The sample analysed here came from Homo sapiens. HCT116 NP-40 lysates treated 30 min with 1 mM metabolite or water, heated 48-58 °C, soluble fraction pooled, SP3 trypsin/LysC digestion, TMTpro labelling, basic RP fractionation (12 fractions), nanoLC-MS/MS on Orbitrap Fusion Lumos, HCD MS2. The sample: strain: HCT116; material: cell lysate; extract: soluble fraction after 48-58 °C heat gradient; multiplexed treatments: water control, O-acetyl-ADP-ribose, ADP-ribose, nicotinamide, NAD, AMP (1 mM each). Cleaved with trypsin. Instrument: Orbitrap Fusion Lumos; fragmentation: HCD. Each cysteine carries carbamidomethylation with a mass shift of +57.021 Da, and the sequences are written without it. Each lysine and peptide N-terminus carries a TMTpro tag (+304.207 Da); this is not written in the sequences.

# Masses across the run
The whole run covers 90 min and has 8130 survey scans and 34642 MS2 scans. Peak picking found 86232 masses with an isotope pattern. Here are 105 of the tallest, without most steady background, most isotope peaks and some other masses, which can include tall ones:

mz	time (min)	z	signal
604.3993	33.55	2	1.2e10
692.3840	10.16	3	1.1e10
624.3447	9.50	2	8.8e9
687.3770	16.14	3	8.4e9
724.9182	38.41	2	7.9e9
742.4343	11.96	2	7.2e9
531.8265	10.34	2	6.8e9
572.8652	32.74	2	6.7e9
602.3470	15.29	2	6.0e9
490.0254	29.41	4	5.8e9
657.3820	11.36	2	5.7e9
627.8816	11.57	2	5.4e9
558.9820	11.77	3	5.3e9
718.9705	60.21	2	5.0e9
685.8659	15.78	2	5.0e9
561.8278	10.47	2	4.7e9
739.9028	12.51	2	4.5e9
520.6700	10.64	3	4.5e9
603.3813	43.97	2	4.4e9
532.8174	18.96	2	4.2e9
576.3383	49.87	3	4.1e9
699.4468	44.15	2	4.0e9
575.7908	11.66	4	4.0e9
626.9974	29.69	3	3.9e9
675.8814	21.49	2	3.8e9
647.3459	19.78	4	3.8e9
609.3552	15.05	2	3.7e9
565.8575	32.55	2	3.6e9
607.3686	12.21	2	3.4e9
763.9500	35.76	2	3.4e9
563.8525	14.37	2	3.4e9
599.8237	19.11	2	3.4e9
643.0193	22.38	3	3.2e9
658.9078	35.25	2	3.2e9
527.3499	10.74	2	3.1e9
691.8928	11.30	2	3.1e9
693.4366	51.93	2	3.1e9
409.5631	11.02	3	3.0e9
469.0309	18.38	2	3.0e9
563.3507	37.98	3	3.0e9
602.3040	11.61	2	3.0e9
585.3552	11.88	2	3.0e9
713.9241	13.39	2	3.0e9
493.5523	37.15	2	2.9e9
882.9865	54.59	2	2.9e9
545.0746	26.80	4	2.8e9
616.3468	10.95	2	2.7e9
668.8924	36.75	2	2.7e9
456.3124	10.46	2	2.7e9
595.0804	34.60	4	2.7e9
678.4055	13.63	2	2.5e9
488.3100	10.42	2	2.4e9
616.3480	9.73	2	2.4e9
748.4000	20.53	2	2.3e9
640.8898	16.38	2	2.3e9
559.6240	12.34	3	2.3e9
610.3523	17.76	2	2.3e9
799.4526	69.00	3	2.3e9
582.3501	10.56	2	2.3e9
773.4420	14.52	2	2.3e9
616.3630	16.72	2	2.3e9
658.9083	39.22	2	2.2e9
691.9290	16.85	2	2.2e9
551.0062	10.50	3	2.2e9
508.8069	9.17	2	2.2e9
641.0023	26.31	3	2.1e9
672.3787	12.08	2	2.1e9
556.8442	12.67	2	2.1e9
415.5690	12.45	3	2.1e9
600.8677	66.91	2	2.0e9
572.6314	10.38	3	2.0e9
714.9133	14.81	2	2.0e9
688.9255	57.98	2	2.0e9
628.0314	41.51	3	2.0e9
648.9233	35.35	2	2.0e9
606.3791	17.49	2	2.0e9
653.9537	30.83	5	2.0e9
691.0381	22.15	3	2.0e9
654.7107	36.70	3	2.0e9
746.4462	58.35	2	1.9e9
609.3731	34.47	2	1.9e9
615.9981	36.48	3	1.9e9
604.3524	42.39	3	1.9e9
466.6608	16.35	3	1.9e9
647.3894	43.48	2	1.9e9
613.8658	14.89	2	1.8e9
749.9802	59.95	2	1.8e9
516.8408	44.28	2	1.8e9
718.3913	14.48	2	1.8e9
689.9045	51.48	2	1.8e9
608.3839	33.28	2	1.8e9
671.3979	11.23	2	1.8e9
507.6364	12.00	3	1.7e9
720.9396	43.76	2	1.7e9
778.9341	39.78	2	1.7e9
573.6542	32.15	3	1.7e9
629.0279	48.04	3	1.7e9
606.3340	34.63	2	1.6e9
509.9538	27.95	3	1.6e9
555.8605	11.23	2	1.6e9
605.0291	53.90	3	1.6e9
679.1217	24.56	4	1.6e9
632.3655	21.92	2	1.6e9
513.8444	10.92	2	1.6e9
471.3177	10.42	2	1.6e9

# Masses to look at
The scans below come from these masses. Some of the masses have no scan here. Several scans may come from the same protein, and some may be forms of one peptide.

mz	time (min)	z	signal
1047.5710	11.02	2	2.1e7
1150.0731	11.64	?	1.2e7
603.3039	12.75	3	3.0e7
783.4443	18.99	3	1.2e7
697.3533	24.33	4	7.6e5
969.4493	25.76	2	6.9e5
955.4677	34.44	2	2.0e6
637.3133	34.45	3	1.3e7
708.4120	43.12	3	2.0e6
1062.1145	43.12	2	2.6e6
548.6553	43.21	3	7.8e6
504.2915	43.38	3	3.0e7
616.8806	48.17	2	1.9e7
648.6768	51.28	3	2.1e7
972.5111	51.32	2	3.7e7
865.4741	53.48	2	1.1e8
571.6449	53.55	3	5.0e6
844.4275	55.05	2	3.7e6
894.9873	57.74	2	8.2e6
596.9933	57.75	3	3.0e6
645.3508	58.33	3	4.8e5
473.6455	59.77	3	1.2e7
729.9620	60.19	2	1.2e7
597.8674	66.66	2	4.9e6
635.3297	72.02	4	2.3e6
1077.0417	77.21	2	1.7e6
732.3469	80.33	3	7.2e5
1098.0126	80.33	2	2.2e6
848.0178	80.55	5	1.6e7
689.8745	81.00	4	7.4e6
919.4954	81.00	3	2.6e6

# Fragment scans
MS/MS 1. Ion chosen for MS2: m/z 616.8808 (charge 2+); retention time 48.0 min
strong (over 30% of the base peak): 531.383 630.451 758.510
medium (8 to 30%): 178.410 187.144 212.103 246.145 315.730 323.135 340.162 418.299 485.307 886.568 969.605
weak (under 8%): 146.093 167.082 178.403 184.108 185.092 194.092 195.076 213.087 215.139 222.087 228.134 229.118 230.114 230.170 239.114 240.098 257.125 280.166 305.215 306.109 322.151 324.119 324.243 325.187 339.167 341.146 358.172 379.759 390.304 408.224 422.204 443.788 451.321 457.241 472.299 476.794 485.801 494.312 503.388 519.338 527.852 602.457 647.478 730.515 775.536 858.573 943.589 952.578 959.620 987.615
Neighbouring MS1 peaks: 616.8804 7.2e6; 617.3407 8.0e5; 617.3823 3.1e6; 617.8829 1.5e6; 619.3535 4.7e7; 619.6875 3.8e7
Sequence: ILVQQTLN (99%)
Protein: Cytoskeleton-associated protein 5 (CKAP5, Q14008)
Annotated peaks:
187.144	int. TL-CO
212.103	int. QT-H2O
215.139	int. TL
228.134	y2-H2O
229.118	y2-NH3
230.114	int. QT
246.145	y2
257.125	int. QQ
305.215	tag ion
340.162	int. QQT-H2O
358.172	int. QQT
390.304	a1
418.299	b1
457.241	y4-H2O
503.388	a2
531.383	b2
602.457	a3
630.451	b3
730.515	a4
758.510	b4
858.573	a5
886.568	b5
959.620	a6
969.605	b6-H2O
987.615	b6

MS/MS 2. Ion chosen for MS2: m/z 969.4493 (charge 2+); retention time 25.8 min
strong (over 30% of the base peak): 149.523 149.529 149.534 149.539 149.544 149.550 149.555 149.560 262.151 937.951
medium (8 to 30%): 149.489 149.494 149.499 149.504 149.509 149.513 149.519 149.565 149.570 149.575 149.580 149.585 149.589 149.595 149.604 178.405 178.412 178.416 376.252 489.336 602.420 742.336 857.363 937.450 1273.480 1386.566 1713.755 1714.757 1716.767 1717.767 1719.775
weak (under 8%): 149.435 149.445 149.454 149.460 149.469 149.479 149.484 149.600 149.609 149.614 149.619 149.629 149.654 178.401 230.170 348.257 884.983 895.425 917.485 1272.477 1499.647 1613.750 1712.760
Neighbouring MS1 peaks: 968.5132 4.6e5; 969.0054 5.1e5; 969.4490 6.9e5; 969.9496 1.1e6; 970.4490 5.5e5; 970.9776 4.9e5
Sequence: ALLGCM[Oxidation]DDYTTDSR (80%); other (20%)
Protein: Tubulin-specific chaperone D (TBCD, Q9BTW9), if the peptide is right
Annotated peaks:
262.151	y2
348.257	a1
376.252	b1
489.336	b2
602.420	b3
742.336	y6
857.363	y7
937.450	p-CH4SO^2+
1272.477	y11-CH4SO

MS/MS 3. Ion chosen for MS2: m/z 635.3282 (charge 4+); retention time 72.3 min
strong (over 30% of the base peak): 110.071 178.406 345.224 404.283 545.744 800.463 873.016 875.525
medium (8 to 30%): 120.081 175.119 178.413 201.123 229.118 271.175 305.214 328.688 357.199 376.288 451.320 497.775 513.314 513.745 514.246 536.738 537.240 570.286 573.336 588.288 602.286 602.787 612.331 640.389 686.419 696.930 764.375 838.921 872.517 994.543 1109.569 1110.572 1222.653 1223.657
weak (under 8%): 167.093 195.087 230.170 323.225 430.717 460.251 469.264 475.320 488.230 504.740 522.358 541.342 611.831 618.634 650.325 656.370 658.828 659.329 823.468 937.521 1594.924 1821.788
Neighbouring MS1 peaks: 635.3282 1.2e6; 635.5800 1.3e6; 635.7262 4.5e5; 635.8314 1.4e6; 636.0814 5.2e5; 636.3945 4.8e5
Sequence: VHN[Deamidated]GM[Oxidation]DDLILDGHNILDGLR (99%)
Protein: Golgi SNAP receptor complex member 2 (GOSR2, O14653)
Annotated peaks:
110.071	immonium H
167.093	int. GH-CO
175.119	y1
195.087	int. GH
201.123	int. DL-CO
229.118	int. DL
271.175	b2^2+
305.214	tag ion
328.688	b3^2+
345.224	y3
357.199	b4^2+
376.288	a1
404.283	b1
430.717	b5^2+
460.251	y4
469.264	y8^2+
488.230	b6^2+
497.775	y9^2+
536.738	b7-H2O^2+
537.240	b7-H2O^2+ 13C
541.342	b2
545.744	b7^2+
573.336	y5
602.286	b8^2+
602.787	b8^2+ 13C
611.831	y11^2+
612.331	y11^2+ 13C
656.370	b3
658.828	b9^2+
659.329	b9^2+ 13C
686.419	y6
764.375	b11-NH3^2+
800.463	y7
937.521	y8
994.543	y9
1109.569	y10
1222.653	y11
1223.657	y11 13C

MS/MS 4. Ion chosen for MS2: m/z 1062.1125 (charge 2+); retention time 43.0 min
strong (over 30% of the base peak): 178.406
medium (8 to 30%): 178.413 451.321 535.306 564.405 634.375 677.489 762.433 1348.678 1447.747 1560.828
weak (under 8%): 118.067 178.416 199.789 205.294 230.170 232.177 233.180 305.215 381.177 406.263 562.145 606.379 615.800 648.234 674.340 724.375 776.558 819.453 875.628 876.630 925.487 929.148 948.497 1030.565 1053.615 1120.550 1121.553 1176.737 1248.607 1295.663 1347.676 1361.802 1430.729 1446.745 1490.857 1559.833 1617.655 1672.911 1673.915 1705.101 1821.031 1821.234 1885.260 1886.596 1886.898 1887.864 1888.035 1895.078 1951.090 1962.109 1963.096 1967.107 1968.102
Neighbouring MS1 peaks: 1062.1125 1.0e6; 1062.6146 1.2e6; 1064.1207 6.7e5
Sequence: TEVQGEDGQVVLIK (99%)
Protein: DNA-directed RNA polymerase III subunit RPC4 (POLR3D, P05423)
Annotated peaks:
305.215	tag ion
406.263	b1
451.321	y1
535.306	b2
564.405	y2
606.379	a3
634.375	b3
677.489	y3
762.433	b4
776.558	y4
819.453	b5
875.628	y5
876.630	y5 13C
948.497	b6
1120.550	b8
1248.607	b9
1347.676	b10
1348.678	b10 13C
1361.802	y10
1446.745	b11
1447.747	b11 13C
1559.833	b12
1672.911	b13
1673.915	b13 13C

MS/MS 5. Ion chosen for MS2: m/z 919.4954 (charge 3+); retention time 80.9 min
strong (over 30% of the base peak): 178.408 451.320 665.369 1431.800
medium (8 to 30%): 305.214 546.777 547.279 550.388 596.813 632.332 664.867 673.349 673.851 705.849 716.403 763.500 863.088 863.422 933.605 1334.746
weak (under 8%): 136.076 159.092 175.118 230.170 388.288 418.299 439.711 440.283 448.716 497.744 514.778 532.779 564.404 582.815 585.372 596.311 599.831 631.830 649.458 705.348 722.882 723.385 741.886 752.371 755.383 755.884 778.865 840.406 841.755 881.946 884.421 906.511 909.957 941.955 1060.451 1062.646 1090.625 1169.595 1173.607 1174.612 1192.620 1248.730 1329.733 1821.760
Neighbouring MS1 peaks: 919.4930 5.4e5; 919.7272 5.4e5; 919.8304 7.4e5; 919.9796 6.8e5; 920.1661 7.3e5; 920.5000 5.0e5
Sequence: YM[Oxidation]HSGPVVAM[Oxidation]VWEGLNVVK (99%)
Protein: Nucleoside diphosphate kinase A (NME1, P15531) (or a close relative)
Annotated peaks:
136.076	immonium Y
159.092	immonium W
305.214	tag ion
439.711	b5-H2O^2+
440.283	a1
448.716	b5^2+
451.320	y1
546.777	b7^2+
547.279	b7^2+ 13C
550.388	y2
596.311	b8^2+
596.813	b8^2+ 13C
631.830	b9^2+
649.458	y3
705.348	b10^2+
752.371	b3
763.500	y4
933.605	y6
1062.646	y7
1173.607	b8-H2O
1174.612	b8-H2O 13C
1248.730	y8

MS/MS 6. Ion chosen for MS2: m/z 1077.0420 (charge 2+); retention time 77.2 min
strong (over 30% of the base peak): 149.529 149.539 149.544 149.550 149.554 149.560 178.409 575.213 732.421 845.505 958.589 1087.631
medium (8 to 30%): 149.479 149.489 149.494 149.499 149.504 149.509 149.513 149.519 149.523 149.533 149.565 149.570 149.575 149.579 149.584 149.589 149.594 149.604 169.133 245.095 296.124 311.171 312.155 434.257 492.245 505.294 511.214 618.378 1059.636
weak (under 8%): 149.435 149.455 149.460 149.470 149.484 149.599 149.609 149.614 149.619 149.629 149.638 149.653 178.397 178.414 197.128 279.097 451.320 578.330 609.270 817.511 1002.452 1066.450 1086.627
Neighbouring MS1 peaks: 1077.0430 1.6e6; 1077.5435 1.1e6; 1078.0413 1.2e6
Sequence: EAINLLEPM[Oxidation]TNDPVNY (95%)
Protein: 26S proteasome non-ATPase regulatory subunit 1 (PSMD1, Q99460)
Annotated peaks:
279.097	y2-NH3
296.124	y2
311.171	int. PVN
312.155	int. DPV
434.257	b1
492.245	y4
505.294	b2
575.213	int. PM[Oxidation]TND
618.378	b3
732.421	b4
817.511	a5
845.505	b5
958.589	b6
1002.452	y9-CH4SO
1059.636	a7
1066.450	y9
1087.631	b7

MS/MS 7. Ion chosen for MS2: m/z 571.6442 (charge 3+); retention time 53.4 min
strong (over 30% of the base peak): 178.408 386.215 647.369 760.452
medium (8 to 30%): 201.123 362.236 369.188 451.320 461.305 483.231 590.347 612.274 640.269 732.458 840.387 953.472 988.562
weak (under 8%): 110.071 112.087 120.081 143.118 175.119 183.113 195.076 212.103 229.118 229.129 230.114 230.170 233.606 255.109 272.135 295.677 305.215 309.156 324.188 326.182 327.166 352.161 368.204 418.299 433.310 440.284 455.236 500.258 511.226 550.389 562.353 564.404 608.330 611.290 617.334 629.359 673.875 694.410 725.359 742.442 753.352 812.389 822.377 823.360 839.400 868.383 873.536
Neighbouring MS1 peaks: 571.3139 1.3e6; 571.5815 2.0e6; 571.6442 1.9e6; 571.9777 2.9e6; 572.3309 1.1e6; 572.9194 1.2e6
Sequence: GVEGLIDIENPN[Ammonia-loss]R (45%); GVEGLIDIEN[Ammonia-loss]PNR (20%); other (35%)
Too few site-determining ions to place the modification firmly.
Protein: 28 kDa heat- and acid-stable phosphoprotein (PDAP1, Q13442), if the peptide is right
Annotated peaks, taking the likeliest candidate:
112.087	immonium R-NH3
175.119	y1
195.076	int. PN[Ammonia-loss]
201.123	int. VE-CO
212.103	int. NP
229.118	int. VE
233.606	y4-NH3^2+
255.109	y2-NH3
272.135	y2
305.215	tag ion
352.161	y3-NH3
362.236	b1
369.188	y3
433.310	a2
461.305	b2
483.231	y4
562.353	a3
590.347	b3
612.274	y5
629.359	b4-H2O
647.369	b4
725.359	y6
732.458	a5
742.442	b5-H2O
760.452	b5
822.377	y7-H2O
823.360	y7-NH3
840.387	y7
873.536	b6
953.472	y8
988.562	b7

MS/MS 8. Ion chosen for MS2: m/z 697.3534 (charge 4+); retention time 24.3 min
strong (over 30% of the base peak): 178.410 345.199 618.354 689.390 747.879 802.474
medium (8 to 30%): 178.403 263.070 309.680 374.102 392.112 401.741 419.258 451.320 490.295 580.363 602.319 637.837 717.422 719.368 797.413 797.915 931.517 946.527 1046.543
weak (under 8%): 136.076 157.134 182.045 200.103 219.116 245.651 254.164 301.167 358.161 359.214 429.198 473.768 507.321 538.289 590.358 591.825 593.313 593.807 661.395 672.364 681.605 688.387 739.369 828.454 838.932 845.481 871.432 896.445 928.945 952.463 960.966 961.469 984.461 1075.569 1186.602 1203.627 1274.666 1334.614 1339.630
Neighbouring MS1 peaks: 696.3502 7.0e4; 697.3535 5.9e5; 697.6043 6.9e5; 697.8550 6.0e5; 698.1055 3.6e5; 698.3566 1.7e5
Sequence: NAQAIEDM[Oxidation]VGYAQETQHEK (99%)
Protein: 26S proteasome non-ATPase regulatory subunit 1 (PSMD1, Q99460)
Annotated peaks:
136.076	immonium Y
200.103	int. AQ
263.070	int. DM[Oxidation]
358.161	int. IED
359.214	y3^2+
374.102	int. EDM[Oxidation]-H2O
392.112	int. EDM[Oxidation]
419.258	b1
429.198	int. AIED
451.320	y1
473.768	y5^2+
490.295	b2
538.289	y6^2+
580.363	y2
590.358	a3
593.313	y7-H2O^2+
593.807	y7-NH3^2+
602.319	y7^2+
618.354	b3
637.837	y8^2+
661.395	a4
672.364	b4-NH3
689.390	b4
717.422	y3
719.368	y9^2+
739.369	y10-NH3^2+
747.879	y10^2+
797.413	y11^2+
797.915	y11^2+ 13C
802.474	b5
828.454	y4-NH3
845.481	y4
931.517	b6
946.527	y5
984.461	y14-NH3^2+
1046.543	b7
1075.569	y6
1186.602	y7-NH3
1203.627	y7
1274.666	y8

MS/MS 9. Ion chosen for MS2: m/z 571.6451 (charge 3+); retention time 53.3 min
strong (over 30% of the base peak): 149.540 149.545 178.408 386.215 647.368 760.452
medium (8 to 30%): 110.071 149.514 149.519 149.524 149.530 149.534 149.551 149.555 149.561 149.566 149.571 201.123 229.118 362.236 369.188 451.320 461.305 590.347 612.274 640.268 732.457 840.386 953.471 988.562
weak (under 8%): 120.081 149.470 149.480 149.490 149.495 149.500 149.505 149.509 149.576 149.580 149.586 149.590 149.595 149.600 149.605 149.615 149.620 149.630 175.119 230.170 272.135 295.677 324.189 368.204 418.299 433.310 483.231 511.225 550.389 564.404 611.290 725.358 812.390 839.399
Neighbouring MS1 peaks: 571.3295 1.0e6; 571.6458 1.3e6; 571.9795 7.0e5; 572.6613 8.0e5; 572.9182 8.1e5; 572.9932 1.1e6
Sequence: GVEGLIDIEN[Ammonia-loss]PNR (70%); other (30%)
Protein: 28 kDa heat- and acid-stable phosphoprotein (PDAP1, Q13442), if the peptide is right
Annotated peaks:
175.119	y1
272.135	y2-NH3
362.236	b1
368.204	y3-H2O
369.188	y3-NH3
386.215	y3
433.310	a2
461.305	b2
483.231	y4
590.347	b3
612.274	y5
647.368	b4
725.358	y6
732.457	a5
760.452	b5
840.386	y7
953.471	y8
988.562	b7

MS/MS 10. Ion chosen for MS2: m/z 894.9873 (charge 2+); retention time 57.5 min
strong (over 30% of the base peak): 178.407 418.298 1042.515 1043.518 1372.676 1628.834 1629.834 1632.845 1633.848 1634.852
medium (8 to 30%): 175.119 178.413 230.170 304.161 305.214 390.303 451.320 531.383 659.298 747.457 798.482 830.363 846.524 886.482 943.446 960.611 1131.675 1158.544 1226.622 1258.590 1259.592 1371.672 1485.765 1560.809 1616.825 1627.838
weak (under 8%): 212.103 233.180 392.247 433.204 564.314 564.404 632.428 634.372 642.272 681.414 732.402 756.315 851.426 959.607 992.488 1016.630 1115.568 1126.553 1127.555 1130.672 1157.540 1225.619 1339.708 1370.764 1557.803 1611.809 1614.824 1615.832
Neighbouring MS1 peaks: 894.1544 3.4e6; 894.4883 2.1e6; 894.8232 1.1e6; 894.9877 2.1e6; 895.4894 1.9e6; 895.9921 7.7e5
Sequence: IITDVIGNPEEER (99%)
Protein: SWI/SNF-related matrix-associated actin-dependent regulator of chromatin subfamily D member 2 (SMARCD2, Q92925)
Annotated peaks:
175.119	y1
304.161	y2
305.214	tag ion
390.303	a1
418.298	b1
433.204	y3
531.383	b2
632.428	b3
642.272	y5-NH3
659.298	y5
747.457	b4
756.315	y6-NH3
830.363	y7
846.524	b5
943.446	y8
959.607	b6
960.611	b6 13C
1016.630	b7
1042.515	y9
1130.672	b8
1157.540	y10
1258.590	y11
1371.672	y12

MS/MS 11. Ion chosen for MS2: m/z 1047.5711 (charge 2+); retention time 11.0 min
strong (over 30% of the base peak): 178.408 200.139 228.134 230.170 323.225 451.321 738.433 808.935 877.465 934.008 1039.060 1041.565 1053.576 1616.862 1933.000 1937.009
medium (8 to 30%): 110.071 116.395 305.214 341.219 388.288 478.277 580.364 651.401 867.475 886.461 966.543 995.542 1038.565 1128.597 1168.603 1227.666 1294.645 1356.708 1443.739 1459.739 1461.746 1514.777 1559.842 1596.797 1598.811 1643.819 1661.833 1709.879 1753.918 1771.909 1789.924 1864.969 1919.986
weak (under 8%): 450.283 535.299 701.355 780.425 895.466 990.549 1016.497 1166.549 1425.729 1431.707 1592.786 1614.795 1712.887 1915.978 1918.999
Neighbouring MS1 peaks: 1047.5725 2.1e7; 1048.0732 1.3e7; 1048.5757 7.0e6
Sequence: NIIHGSDSVESAEK (99%)
Protein: Nucleoside diphosphate kinase A (NME1, P15531)
Annotated peaks:
110.071	immonium H
305.214	tag ion
451.321	y1
580.364	y2
651.401	y3
738.433	y4
867.475	y5
966.543	y6
1038.565	p-H2O^2+
1039.060	p-NH3^2+
1041.565	b7
1053.576	y7
1128.597	b8
1168.603	y8
1227.666	b9
1294.645	y10-H2O
1356.708	b10
1425.729	b11-H2O
1431.707	y11-H2O
1443.739	b11
1514.777	b12
1643.819	b13

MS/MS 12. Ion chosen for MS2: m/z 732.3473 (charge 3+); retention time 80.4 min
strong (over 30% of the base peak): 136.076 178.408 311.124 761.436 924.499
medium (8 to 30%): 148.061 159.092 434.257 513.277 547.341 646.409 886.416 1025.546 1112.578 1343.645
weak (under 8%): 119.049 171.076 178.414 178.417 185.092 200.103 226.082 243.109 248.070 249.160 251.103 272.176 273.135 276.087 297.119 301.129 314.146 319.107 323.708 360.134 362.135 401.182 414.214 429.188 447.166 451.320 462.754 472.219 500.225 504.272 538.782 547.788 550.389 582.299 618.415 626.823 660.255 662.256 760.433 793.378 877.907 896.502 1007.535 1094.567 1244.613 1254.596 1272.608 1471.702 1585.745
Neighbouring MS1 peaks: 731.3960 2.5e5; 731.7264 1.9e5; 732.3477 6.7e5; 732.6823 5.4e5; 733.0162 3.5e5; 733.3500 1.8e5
Sequence: ELVDYTSCAQNWIYE (99%)
Protein: Nucleoside diphosphate kinase A (NME1, P15531)
Annotated peaks:
136.076	immonium Y
148.061	y1
159.092	immonium W
200.103	int. AQ
243.109	int. QN
248.070	int. SC
273.135	int. NW-CO
301.129	int. NW
311.124	y2
314.146	int. AQN
319.107	int. SCA
360.134	int. CAQ
414.214	int. NWI
429.188	int. QNW
434.257	b1
447.166	int. SCAQ
500.225	int. AQNW
547.341	b2
618.415	a3
646.409	b3
761.436	b4
896.502	a5
924.499	b5
1007.535	b6-H2O
1025.546	b6
1094.567	b7-H2O
1112.578	b7
1244.613	a8
1254.596	b8-H2O
1272.608	b8
1343.645	b9
1471.702	b10
1585.745	b11

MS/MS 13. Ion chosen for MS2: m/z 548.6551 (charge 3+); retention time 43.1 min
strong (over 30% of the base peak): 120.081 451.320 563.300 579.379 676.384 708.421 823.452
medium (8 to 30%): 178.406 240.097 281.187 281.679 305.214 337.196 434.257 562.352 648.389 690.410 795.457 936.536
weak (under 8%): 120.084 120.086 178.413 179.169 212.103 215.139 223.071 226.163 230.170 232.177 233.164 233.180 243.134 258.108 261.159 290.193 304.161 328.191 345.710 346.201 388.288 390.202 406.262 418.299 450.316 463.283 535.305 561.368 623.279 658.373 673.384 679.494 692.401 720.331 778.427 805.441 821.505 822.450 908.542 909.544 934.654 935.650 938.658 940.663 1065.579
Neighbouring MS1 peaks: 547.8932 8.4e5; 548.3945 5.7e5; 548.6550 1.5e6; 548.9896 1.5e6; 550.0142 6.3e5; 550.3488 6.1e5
Sequence: EELFIEQK (99%)
Protein: U3 small nucleolar RNA-associated protein NOL7 (NOL7, Q9UMY1)
Annotated peaks:
120.081	immonium F
215.139	int. EL-CO
226.163	y1^2+
233.164	int. LF-CO
240.097	int. EQ-H2O
243.134	int. EL
258.108	int. EQ
261.159	int. LF
281.679	y2-NH3^2+
290.193	y2^2+
305.214	tag ion
345.710	y3-H2O^2+
346.201	y3-NH3^2+
390.202	int. ELF
406.262	a1
434.257	b1
451.320	y1
535.305	a2
561.368	y2-H2O
562.352	y2-NH3
563.300	b2
579.379	y2
648.389	a3
658.373	b3-H2O
676.384	b3
690.410	y3-H2O
708.421	y3
795.457	a4
805.441	b4-H2O
821.505	y4
823.452	b4
908.542	a5
936.536	b5
1065.579	b6

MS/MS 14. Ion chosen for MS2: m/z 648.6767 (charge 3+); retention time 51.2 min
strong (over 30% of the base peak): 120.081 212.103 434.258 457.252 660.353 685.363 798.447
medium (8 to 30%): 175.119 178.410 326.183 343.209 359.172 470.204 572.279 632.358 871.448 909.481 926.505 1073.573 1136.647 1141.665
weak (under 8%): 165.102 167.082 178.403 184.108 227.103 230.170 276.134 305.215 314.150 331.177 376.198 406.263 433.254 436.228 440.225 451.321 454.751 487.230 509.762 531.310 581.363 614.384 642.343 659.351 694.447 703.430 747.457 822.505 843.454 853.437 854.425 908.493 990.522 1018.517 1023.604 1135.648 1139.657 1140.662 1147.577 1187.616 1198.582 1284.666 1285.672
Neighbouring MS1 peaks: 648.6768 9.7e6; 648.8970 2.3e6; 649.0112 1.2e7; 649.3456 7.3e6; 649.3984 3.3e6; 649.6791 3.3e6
Sequence: EPEPNFQLLDNPAR (99%)
Protein: 26S proteasome non-ATPase regulatory subunit 1 (PSMD1, Q99460)
Annotated peaks:
120.081	immonium F
175.119	y1
184.108	int. PN-CO
212.103	int. PN
227.103	int. PE
276.134	int. FQ
305.215	tag ion
326.183	y3-NH3
343.209	y3
359.172	int. PNF
406.263	a1
434.258	b1
440.225	y4-NH3
454.751	y8-H2O^2+
457.252	y4
487.230	int. PNFQ
531.310	b2
572.279	y5
632.358	a3
642.343	b3-H2O
660.353	b3
685.363	y6
798.447	y7
843.454	a5
853.437	b5-H2O
854.425	b5-NH3
871.448	b5
908.493	y8-H2O
909.481	y8-NH3
926.505	y8
990.522	a6
1018.517	b6
1073.573	y9
1187.616	y10
1284.666	y11
1285.672	y11 13C

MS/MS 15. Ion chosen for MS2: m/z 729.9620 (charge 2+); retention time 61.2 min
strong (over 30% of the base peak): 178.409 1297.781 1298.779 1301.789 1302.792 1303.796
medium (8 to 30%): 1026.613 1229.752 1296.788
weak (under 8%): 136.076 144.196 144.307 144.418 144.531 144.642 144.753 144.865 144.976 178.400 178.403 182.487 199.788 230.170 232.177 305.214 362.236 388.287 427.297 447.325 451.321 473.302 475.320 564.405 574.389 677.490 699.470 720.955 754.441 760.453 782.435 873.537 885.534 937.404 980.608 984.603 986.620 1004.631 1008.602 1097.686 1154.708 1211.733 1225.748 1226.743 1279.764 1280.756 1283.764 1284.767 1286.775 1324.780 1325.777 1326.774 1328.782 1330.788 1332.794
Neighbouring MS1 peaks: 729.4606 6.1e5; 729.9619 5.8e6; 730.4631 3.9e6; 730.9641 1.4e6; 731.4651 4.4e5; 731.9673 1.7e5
Sequence: GLVGEIIK and a sodium ion in place of a proton (+21.982 Da), position not fixed by the fragments (40%); other (60%)
Protein: Nucleoside diphosphate kinase A (NME1, P15531) (or a close relative), if the peptide is right
Annotated peaks:
305.214	tag ion
362.236	b1
447.325	a2
451.321	y1
475.320	b2
564.405	y2
574.389	b3
677.490	y3
720.955	p-H2O^2+
754.441	a5
782.435	b5
885.534	y5
980.608	a7
984.603	y6
1008.602	b7
1097.686	y7

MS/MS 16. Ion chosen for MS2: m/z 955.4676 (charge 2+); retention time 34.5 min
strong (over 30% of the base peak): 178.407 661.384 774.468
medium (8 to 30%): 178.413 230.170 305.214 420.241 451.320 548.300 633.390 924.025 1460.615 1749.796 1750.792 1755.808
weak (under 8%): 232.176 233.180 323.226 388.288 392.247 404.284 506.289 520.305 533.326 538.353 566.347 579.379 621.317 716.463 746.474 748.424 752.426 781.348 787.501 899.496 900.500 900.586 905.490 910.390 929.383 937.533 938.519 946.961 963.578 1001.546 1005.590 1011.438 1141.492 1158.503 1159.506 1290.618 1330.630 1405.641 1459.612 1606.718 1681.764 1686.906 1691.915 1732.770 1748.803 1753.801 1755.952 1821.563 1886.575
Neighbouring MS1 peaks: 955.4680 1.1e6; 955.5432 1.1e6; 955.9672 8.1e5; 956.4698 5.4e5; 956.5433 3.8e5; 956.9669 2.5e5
Sequence: SNDCETFWDK (90%)
Protein: C-type mannose receptor 2 (MRC2, Q9UBG0)
Annotated peaks:
305.214	tag ion
392.247	b1
451.320	y1
506.289	b2
566.347	y2
621.317	b3
752.426	y3
781.348	b4
899.496	y4
910.390	b5
946.961	p-NH3^2+
1011.438	b6
1158.503	b7
1159.506	b7 13C
1459.612	b9

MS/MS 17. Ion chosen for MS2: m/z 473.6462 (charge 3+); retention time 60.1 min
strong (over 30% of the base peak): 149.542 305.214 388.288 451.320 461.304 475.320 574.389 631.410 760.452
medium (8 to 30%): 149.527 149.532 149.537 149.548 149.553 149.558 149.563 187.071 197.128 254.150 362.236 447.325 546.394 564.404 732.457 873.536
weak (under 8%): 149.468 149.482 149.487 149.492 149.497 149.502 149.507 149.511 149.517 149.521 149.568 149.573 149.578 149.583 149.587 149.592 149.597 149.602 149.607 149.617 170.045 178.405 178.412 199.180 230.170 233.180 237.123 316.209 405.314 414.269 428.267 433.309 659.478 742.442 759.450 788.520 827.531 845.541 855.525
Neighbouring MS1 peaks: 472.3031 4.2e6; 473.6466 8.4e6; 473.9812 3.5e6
Sequence: unassigned

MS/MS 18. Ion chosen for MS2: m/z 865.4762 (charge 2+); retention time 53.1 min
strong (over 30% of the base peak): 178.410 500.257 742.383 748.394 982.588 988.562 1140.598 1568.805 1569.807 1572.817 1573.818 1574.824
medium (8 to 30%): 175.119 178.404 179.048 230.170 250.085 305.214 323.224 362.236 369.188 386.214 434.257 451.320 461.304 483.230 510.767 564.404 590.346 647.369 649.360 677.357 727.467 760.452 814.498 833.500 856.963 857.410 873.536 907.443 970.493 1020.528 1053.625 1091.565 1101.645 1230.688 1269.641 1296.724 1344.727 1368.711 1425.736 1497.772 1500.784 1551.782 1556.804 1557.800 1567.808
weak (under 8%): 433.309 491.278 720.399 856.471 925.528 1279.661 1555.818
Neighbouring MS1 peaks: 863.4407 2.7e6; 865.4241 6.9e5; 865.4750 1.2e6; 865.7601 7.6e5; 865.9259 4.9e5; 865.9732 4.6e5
Sequence: GVEGLIDIENPNR (99%)
Protein: 28 kDa heat- and acid-stable phosphoprotein (PDAP1, Q13442)
Annotated peaks:
175.119	y1
305.214	tag ion
362.236	b1
369.188	y3-NH3
386.214	y3
433.309	a2
461.304	b2
483.230	y4-NH3
500.257	y4
590.346	b3
647.369	b4
742.383	y6
760.452	b5
856.471	p-H2O^2+
856.963	p-NH3^2+
857.410	y7
873.536	b6
970.493	y8
988.562	b7
1101.645	b8
1140.598	y10
1230.688	b9
1269.641	y11
1344.727	b10
1368.711	y12
1555.818	b12

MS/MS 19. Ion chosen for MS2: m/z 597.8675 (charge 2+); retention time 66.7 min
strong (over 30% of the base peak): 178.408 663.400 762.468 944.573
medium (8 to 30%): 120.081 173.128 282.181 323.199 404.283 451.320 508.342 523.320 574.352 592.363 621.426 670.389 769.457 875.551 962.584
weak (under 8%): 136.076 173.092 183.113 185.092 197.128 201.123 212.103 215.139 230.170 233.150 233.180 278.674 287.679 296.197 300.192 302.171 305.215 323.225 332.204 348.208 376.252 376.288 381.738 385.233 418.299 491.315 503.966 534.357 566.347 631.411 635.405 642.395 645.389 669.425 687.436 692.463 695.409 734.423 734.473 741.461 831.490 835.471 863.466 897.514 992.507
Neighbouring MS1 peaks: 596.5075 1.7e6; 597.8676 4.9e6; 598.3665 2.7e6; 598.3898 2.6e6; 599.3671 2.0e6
Sequence: VSTAVLSIT (99%)
Protein: 26S proteasome non-ATPase regulatory subunit 1 (PSMD1, Q99460)
Annotated peaks:
173.092	int. TA
173.128	int. LS-CO
183.113	int. LS-H2O
201.123	int. LS
215.139	y2-H2O
233.150	y2
282.181	int. VLS-H2O
300.192	int. VLS
302.171	y3-H2O
305.215	tag ion
376.288	a1
404.283	b1
491.315	b2
574.352	b3-H2O
592.363	b3
635.405	a4
645.389	b4-H2O
663.400	b4
734.473	a5
762.468	b5
875.551	b6
944.573	b7-H2O
962.584	b7

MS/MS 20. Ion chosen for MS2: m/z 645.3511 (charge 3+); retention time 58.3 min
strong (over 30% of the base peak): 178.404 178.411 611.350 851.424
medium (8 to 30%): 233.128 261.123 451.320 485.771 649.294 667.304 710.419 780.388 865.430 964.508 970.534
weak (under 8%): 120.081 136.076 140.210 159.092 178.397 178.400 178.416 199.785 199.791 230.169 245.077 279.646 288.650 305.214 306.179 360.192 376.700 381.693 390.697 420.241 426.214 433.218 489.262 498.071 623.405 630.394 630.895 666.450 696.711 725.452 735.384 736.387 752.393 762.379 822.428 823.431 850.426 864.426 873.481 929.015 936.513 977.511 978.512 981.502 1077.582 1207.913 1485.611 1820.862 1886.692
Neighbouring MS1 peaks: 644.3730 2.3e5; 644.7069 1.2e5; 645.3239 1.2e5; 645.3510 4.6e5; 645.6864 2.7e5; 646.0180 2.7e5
Sequence: DCSIALPYVCK (99%)
Protein: C-type mannose receptor 2 (MRC2, Q9UBG0)
Annotated peaks:
136.076	immonium Y
233.128	int. PY-CO
261.123	int. PY
305.214	tag ion
306.179	y2^2+
360.192	int. PYV
420.241	b1
451.320	y1
485.771	y5^2+
611.350	y2
649.294	b3-H2O
667.304	b3
710.419	y3
752.393	a4
762.379	b4-H2O
780.388	b4
823.431	a5
851.424	b5
873.481	y4
936.513	a6
964.508	b6
970.534	y5

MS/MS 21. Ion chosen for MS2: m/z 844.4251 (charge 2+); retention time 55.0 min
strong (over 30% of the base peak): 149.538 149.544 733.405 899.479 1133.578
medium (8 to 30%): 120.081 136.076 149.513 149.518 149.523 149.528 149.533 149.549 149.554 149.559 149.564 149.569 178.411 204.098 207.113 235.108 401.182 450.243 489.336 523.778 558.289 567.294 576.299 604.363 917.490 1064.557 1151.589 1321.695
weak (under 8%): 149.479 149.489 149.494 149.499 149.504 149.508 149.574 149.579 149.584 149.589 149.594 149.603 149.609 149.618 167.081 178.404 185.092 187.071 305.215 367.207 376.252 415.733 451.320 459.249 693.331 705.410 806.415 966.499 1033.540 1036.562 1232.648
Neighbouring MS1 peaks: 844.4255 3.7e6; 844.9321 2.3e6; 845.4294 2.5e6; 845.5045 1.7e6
Sequence: AIDEPSFSVAYAN (99%)
Protein: Eukaryotic translation initiation factor 4 gamma 3 (EIF4G3, O43432)
Annotated peaks:
120.081	immonium F
136.076	immonium Y
187.071	y2-NH3
204.098	y2
305.215	tag ion
376.252	b1
489.336	b2
604.363	b3
705.410	a4
733.405	b4
899.479	b6-H2O
917.490	b6
1036.562	a7
1064.557	b7
1133.578	b8-H2O
1151.589	b8
1232.648	b9-H2O
1321.695	b10

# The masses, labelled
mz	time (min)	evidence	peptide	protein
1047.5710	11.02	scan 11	NIIHGSDSVESAEK	NME1
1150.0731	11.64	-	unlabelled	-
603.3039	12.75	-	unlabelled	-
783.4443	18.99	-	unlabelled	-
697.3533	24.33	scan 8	NAQAIEDM[Oxidation]VGYAQETQHEK	PSMD1
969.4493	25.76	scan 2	ALLGCM[Oxidation]DDYTTDSR (uncertain)	TBCD, if the peptide is right
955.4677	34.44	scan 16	SNDCETFWDK	MRC2
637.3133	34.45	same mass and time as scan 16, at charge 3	SNDCETFWDK	MRC2
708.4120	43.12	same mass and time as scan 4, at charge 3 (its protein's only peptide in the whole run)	TEVQGEDGQVVLIK	POLR3D (rests on one peptide)
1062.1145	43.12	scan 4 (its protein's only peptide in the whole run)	TEVQGEDGQVVLIK	POLR3D (rests on one peptide)
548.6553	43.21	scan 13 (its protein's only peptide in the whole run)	EELFIEQK	NOL7 (rests on one peptide)
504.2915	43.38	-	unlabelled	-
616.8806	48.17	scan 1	ILVQQTLN	CKAP5
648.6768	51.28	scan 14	EPEPNFQLLDNPAR	PSMD1
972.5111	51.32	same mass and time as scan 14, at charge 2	EPEPNFQLLDNPAR	PSMD1
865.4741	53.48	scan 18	GVEGLIDIENPNR	PDAP1
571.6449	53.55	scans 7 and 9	GVEGLIDIEN[Ammonia-loss]PNR (uncertain)	PDAP1, if the peptide is right
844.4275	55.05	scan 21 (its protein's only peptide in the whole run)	AIDEPSFSVAYAN	EIF4G3 (rests on one peptide)
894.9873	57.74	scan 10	IITDVIGNPEEER	SMARCD2
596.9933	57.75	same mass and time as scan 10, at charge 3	IITDVIGNPEEER	SMARCD2
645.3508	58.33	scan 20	DCSIALPYVCK	MRC2
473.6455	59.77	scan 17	unlabelled	-
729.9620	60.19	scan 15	GLVGEIIK with a sodium ion in place of a proton (+21.982 Da); the site is not settled (only a guess)	NME1 (or a close relative), if the peptide is right
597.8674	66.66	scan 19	VSTAVLSIT	PSMD1
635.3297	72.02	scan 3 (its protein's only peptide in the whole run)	VHN[Deamidated]GM[Oxidation]DDLILDGHNILDGLR	GOSR2 (rests on one peptide)
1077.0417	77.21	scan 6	EAINLLEPM[Oxidation]TNDPVNY	PSMD1
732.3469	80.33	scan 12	ELVDYTSCAQNWIYE	NME1
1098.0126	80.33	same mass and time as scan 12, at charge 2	ELVDYTSCAQNWIYE	NME1
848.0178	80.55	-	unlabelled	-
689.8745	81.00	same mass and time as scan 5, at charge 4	YM[Oxidation]HSGPVVAM[Oxidation]VWEGLNVVK	NME1 (or a close relative)
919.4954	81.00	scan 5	YM[Oxidation]HSGPVVAM[Oxidation]VWEGLNVVK	NME1 (or a close relative)

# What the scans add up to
- Scans 5, 11 and 12: 3 peptides of Nucleoside diphosphate kinase A (NME1, P15531). These scans cover residues 67-85, 115-128 and 138-152 of its 152 residues. 1 of the peptides could also come from a close relative. Scan 15 may belong here too.
- Scans 6, 8, 14 and 19: 4 peptides of 26S proteasome non-ATPase regulatory subunit 1 (PSMD1, Q99460). These scans cover residues 525-543, 667-682, 828-836 and 870-883 of its 953 residues.
- Scans 16 and 20: 2 peptides of C-type mannose receptor 2 (MRC2, Q9UBG0). These scans cover residues 232-241 and 350-360 of its 1479 residues.